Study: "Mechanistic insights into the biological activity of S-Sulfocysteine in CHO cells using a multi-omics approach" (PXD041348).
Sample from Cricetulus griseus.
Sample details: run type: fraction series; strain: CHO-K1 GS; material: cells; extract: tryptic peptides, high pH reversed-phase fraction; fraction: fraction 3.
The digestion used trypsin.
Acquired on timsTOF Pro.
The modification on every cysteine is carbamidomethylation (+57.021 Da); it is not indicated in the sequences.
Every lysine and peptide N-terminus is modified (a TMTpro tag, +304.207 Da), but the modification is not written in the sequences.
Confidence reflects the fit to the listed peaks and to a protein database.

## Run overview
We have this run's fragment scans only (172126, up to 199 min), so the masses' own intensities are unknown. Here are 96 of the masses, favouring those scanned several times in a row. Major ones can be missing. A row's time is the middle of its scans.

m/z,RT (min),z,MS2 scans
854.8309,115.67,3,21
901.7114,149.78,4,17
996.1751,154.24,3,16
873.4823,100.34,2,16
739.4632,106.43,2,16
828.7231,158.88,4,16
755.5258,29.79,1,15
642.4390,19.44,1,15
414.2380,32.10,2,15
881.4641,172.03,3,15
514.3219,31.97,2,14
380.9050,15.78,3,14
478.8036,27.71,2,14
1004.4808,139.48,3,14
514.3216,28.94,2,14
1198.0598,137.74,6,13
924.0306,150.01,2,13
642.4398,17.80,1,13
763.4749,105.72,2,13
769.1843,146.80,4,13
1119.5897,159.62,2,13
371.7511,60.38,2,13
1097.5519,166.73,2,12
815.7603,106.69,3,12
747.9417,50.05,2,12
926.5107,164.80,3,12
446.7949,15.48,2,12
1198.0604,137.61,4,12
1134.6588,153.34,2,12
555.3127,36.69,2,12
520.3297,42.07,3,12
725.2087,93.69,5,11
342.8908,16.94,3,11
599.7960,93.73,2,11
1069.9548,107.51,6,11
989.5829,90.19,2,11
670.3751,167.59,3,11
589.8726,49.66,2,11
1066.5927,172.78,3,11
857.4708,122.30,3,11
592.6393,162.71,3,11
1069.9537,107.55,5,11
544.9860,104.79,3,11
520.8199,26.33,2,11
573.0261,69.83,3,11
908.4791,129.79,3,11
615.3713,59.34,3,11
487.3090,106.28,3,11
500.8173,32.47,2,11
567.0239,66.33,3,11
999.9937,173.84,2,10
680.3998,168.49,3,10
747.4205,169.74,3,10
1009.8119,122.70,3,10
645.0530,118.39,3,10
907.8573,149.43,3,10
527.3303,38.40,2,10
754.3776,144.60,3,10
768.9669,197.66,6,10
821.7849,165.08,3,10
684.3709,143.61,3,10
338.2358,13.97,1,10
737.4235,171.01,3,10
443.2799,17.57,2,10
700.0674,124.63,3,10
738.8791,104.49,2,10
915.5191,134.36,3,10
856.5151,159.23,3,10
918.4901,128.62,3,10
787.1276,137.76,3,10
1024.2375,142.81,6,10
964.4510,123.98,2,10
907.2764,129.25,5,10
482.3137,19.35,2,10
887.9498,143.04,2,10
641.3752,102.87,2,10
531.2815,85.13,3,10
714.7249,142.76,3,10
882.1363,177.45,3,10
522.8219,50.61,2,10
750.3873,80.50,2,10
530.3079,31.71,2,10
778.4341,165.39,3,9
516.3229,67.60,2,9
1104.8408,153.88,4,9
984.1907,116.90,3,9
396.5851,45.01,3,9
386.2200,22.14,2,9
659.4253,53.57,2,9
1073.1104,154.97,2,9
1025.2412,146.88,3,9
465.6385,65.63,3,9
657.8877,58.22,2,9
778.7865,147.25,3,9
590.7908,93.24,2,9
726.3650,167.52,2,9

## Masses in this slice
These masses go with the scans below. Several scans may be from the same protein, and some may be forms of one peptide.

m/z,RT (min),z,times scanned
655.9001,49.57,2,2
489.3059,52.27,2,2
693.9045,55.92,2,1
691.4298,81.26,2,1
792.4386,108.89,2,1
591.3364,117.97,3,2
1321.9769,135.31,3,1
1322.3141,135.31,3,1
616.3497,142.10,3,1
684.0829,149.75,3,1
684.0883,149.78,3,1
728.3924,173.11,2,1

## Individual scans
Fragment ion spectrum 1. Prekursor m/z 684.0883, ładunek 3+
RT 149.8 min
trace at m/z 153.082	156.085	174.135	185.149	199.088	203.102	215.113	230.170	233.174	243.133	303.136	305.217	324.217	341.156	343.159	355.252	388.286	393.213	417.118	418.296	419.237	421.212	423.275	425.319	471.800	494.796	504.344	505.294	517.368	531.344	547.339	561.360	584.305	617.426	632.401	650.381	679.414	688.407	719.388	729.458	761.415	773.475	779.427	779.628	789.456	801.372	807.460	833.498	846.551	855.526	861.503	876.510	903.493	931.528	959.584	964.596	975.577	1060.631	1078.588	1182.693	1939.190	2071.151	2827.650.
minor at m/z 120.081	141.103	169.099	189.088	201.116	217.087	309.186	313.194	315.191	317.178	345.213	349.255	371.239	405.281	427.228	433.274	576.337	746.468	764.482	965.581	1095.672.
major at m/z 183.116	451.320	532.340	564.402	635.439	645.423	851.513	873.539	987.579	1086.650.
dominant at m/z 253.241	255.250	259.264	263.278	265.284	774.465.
First choice: QVLEVNVLSEALK
Estimated confidence: firm, 99%
Next best: n/a
Annotated peaks:
343.159	internal-EVN
405.281	a1
433.274	b1
451.320	y1
504.344	a2
532.340	b2
564.402	y2
617.426	a3
635.439	y3
645.423	b3
746.468	y4-H2O
764.482	y4
774.465	b4
833.498	y5-H2O
851.513	y5
855.526	b5-H2O
873.539	b5
959.584	a6
964.596	y6
987.579	b6
1086.650	b7
1182.693	b8-NH3

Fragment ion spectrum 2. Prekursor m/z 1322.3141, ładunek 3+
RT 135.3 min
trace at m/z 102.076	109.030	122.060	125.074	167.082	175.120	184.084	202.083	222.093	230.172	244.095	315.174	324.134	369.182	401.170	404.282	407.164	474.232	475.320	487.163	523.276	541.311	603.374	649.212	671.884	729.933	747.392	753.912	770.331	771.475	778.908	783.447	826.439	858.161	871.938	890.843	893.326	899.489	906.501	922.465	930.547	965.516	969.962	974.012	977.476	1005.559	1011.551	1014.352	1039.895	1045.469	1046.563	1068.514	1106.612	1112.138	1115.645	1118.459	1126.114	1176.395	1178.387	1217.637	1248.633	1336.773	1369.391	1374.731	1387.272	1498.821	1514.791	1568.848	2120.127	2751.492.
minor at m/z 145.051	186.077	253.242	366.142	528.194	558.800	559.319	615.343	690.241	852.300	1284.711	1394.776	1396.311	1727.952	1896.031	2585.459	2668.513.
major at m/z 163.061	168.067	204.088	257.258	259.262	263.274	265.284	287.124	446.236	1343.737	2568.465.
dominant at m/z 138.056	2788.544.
First choice: VAQQGGAEALLIAN(HexNAc2Hex6)SSVLLPSSR as its M+1 isotope
Estimated confidence: good, 90%
Next best: n/a
Annotated peaks:
138.056	ox HexNAc fragment
168.067	ox HexNAc-2H2O
175.120	y1
186.077	ox HexNAc-H2O
202.083	internal-NS
204.088	ox HexNAc
366.142	ox HexHexNAc
404.282	b1
446.236	y4
475.320	b2
528.194	ox Hex2HexNAc
541.311	y5-H2O
559.319	y5
603.374	b3
771.475	y7
899.489	b7-NH3
1394.776	Y1++
1727.952	b15
1896.031	b17-H2O
2585.459	Y0
2788.544	Y1

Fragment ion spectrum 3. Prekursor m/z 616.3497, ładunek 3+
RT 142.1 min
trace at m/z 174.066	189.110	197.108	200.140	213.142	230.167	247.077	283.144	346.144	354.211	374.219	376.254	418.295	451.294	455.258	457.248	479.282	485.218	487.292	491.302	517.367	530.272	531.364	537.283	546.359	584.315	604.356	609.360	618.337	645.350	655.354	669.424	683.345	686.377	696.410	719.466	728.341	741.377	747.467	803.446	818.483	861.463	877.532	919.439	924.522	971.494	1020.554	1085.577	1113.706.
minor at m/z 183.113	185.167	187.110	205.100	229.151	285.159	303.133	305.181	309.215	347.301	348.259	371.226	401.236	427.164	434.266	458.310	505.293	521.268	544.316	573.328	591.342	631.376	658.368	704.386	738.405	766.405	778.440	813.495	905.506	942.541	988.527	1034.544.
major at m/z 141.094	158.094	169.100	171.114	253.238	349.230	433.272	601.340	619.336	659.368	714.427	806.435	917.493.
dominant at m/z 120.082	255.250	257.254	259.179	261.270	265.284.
First choice: AGPEFVEVIGGLGAAR
Estimated confidence: firm, 99%
Next best: n/a
Annotated peaks:
120.082	immonium F
158.094	y1-NH3
348.259	a1
374.219	y4
376.254	b1
433.272	b2
487.292	y5
544.316	y6
584.315	y7-NH3
601.340	y7
631.376	a4
659.368	b4
714.427	y8
778.440	a5
806.435	b5
813.495	y9
905.506	b6
924.522	y10-H2O
942.541	y10
1034.544	b7

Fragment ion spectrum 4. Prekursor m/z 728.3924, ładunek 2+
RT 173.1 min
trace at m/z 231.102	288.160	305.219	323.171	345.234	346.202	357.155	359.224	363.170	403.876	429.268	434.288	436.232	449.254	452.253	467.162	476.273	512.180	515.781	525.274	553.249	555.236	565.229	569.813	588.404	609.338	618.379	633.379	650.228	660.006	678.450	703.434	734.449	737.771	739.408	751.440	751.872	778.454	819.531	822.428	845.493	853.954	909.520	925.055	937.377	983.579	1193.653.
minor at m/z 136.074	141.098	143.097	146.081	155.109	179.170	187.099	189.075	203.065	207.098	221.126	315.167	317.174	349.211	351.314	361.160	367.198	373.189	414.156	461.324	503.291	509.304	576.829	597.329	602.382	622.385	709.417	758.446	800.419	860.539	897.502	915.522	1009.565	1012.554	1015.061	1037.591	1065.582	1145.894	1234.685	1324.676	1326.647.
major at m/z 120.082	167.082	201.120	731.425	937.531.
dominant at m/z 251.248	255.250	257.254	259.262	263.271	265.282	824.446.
First choice: GFLSDLQQML
Estimated confidence: firm, 99%
Next best: n/a
Annotated peaks:
120.082	immonium F
373.189	y3-H2O
509.304	b2
622.385	b3
709.417	b4
824.446	b5
937.531	b6
1037.591	a7
1065.582	b7
1193.653	b8
1324.676	b9

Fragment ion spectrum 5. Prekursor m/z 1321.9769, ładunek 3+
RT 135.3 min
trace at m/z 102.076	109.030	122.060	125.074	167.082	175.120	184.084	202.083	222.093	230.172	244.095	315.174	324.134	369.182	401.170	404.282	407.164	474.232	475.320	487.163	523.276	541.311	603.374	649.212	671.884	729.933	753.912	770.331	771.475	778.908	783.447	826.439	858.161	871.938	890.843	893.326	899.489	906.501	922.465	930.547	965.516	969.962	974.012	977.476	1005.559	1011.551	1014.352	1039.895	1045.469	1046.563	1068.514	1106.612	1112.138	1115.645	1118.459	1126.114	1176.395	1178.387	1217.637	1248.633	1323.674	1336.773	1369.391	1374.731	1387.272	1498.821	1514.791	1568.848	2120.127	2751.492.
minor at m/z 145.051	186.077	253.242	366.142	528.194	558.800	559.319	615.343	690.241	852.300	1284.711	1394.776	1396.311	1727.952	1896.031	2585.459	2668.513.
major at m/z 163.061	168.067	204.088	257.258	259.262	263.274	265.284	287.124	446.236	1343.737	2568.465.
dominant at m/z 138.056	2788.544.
First choice: VAQQGGAEALLIAN(HexNAc2Hex6)SSVLLPSSR
Estimated confidence: good, 90%
Next best: n/a
Annotated peaks:
138.056	ox HexNAc fragment
168.067	ox HexNAc-2H2O
175.120	y1
186.077	ox HexNAc-H2O
202.083	internal-NS
204.088	ox HexNAc
366.142	ox HexHexNAc
404.282	b1
446.236	y4
475.320	b2
528.194	ox Hex2HexNAc
541.311	y5-H2O
559.319	y5
603.374	b3
771.475	y7
899.489	b7-NH3
1394.776	Y1++
1727.952	b15
1896.031	b17-H2O
2585.459	Y0
2788.544	Y1

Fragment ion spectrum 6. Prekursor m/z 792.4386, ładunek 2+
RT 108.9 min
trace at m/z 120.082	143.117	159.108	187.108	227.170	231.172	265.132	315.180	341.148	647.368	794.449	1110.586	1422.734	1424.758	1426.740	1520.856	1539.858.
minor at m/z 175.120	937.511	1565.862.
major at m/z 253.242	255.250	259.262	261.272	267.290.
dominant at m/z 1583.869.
First choice: GIGDVSVTSFAAR
Estimated confidence: tentative, 60%
Next best: other (tentative, 40%)
Annotated peaks:
120.082	immonium F
175.120	y1
647.368	b4
937.511	y9
1583.869	precursor

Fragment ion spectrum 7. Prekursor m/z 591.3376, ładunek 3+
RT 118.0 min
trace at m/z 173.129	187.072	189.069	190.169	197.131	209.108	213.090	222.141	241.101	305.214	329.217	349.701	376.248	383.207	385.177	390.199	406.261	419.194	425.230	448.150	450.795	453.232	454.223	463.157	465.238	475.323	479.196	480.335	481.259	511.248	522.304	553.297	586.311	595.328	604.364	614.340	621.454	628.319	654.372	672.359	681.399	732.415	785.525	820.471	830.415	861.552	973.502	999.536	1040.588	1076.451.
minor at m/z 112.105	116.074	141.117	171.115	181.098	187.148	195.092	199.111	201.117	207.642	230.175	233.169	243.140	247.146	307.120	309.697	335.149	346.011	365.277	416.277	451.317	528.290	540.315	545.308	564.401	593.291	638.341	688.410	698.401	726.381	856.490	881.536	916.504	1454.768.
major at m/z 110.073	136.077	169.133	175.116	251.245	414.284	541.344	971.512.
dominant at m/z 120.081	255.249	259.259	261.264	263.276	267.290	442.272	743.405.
First choice: HVFIDLPTLQER
Estimated confidence: firm, 99%
Next best: n/a
Annotated peaks:
110.073	immonium H
120.081	immonium F
175.116	y1
305.214	tag ion
414.284	a1
442.272	b1
541.344	b2
545.308	y4
688.410	b3
726.381	y6-NH3
743.405	y6
856.490	y7
916.504	b5
971.512	y8

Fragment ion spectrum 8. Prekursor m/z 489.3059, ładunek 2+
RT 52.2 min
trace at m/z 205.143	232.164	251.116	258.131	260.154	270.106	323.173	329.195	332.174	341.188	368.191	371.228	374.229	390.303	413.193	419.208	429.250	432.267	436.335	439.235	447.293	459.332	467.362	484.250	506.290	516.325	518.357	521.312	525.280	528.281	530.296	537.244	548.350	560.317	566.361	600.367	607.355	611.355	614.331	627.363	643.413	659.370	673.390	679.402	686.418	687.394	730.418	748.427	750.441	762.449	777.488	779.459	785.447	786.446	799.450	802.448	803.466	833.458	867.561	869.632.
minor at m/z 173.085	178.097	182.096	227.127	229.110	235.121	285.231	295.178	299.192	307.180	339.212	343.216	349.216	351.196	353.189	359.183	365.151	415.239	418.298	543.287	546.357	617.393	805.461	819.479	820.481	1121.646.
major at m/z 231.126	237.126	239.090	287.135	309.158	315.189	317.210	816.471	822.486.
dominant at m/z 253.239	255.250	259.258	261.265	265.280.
First choice: no peptide assigned

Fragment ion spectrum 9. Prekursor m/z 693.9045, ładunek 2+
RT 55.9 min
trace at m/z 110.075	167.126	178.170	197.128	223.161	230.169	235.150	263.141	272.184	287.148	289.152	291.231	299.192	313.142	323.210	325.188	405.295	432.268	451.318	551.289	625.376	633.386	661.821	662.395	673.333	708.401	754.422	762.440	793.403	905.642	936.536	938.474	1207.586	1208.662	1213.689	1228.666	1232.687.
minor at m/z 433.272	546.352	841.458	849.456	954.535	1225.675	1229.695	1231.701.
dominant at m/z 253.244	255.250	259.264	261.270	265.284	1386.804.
First choice: QLSESSK
Estimated confidence: good, 90%
Next best: n/a
Annotated peaks:
433.272	b1
451.318	y1
546.352	b2
625.376	y3
633.386	b3
754.422	y4
762.440	b4
841.458	y5
849.456	b5
936.536	y6-H2O
954.535	y6
1386.804	precursor

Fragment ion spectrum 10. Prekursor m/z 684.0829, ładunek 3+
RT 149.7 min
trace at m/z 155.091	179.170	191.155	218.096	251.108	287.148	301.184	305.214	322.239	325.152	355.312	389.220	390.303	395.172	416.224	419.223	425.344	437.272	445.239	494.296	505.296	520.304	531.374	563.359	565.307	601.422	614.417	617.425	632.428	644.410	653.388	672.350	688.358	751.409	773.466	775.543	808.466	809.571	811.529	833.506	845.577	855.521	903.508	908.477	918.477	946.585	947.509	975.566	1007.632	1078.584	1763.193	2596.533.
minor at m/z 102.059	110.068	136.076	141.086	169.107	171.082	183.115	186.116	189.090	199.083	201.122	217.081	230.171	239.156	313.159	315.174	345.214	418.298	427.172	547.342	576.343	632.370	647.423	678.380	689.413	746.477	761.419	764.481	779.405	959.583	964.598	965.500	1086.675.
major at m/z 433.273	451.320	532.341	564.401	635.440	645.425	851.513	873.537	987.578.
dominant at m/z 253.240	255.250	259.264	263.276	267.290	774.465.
Same precursor as scan 1 and at about the same time. Shared peaks include scan 1's b5, b6, y1, y2, y3, y4, y5 and y6.
First choice: QVLEVNVLSEALK
Estimated confidence: firm, 99%
Next best: n/a
Annotated peaks:
305.214	tag ion
433.273	b1
451.320	y1
532.341	b2
564.401	y2
617.425	a3
635.440	y3
645.425	b3
746.477	y4-H2O
764.481	y4
774.465	b4
833.506	y5-H2O
851.513	y5
855.521	b5-H2O
873.537	b5
946.585	y6-H2O
959.583	a6
964.598	y6
987.578	b6

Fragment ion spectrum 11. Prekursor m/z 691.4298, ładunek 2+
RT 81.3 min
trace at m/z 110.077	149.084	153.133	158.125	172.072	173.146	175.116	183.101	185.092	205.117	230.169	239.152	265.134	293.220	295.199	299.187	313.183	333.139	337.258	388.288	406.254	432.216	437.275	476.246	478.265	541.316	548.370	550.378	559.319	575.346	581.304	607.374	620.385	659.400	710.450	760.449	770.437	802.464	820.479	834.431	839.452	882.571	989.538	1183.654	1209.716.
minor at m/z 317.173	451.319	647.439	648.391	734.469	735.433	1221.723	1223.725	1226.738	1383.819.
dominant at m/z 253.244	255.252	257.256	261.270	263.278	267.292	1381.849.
First choice: TLESPVK
Estimated confidence: good, 90%
Next best: n/a
Annotated peaks:
406.254	b1
451.319	y1
550.378	y2
620.385	a3
647.439	y3
648.391	b3
734.469	y4
735.433	b4
1381.849	precursor

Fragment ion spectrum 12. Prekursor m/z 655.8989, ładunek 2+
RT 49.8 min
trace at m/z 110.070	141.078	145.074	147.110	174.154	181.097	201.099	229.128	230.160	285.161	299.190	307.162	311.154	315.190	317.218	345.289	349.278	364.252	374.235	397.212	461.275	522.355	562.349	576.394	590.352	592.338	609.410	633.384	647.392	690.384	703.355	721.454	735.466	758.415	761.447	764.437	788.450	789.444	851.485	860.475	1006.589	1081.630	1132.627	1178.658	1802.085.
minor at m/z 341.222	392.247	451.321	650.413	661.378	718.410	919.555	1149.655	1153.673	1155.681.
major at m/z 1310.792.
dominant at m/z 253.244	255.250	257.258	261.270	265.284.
First choice: SPTAGAAK
Estimated confidence: fair, 75%
Next best: other (speculative, 25%)
Annotated peaks:
364.252	a1
392.247	b1
451.321	y1
522.355	y2
562.349	a3
590.352	b3
633.384	y4-NH3
647.392	precursor-NH3++
650.413	y4
661.378	b4
718.410	b5
721.454	y5
761.447	a6
789.444	b6
860.475	b7
919.555	y7
1310.792	precursor

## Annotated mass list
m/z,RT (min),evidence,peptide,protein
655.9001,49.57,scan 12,SPTAGAAK (uncertain),"Mapre2, if the peptide is right"
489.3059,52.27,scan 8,unknown,-
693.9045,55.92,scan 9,QLSESSK,C2cd2
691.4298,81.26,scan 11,TLESPVK,Nif3l1
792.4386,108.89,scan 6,GIGDVSVTSFAAR (uncertain),"Nif3l1, if the peptide is right"
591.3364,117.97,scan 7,HVFIDLPTLQER,Spg7
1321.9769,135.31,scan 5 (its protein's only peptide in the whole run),VAQQGGAEALLIAN(HexNAc2Hex6)SSVLLPSSR,Sppl2a (rests on one peptide)
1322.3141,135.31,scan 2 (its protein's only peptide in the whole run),VAQQGGAEALLIAN(HexNAc2Hex6)SSVLLPSSR as its M+1 isotope,Sppl2a (rests on one peptide)
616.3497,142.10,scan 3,AGPEFVEVIGGLGAAR,Spg7
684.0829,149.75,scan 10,QVLEVNVLSEALK,C2cd2
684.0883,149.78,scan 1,QVLEVNVLSEALK,C2cd2
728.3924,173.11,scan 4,GFLSDLQQML,Nif3l1

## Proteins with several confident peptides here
- Scans 1, 9 and 10: 2 peptides of C2 calcium-dependent domain containing 2 (C2cd2, A0A8C2MQG4). These scans cover residues 197-209 and 491-497 of its 697 residues.
- Scans 3 and 7: 2 peptides of Mitochondrial inner membrane m-AAA protease component paraplegin (Spg7, G3GRR9). These scans cover residues 374-389 and 474-485 of its 781 residues.
- Scans 4 and 11: 2 peptides of NIF3-like protein 1 (Nif3l1, G3HUK8). These scans cover residues 316-322 and 374-383 of its 406 residues. Scan 6 may belong here too.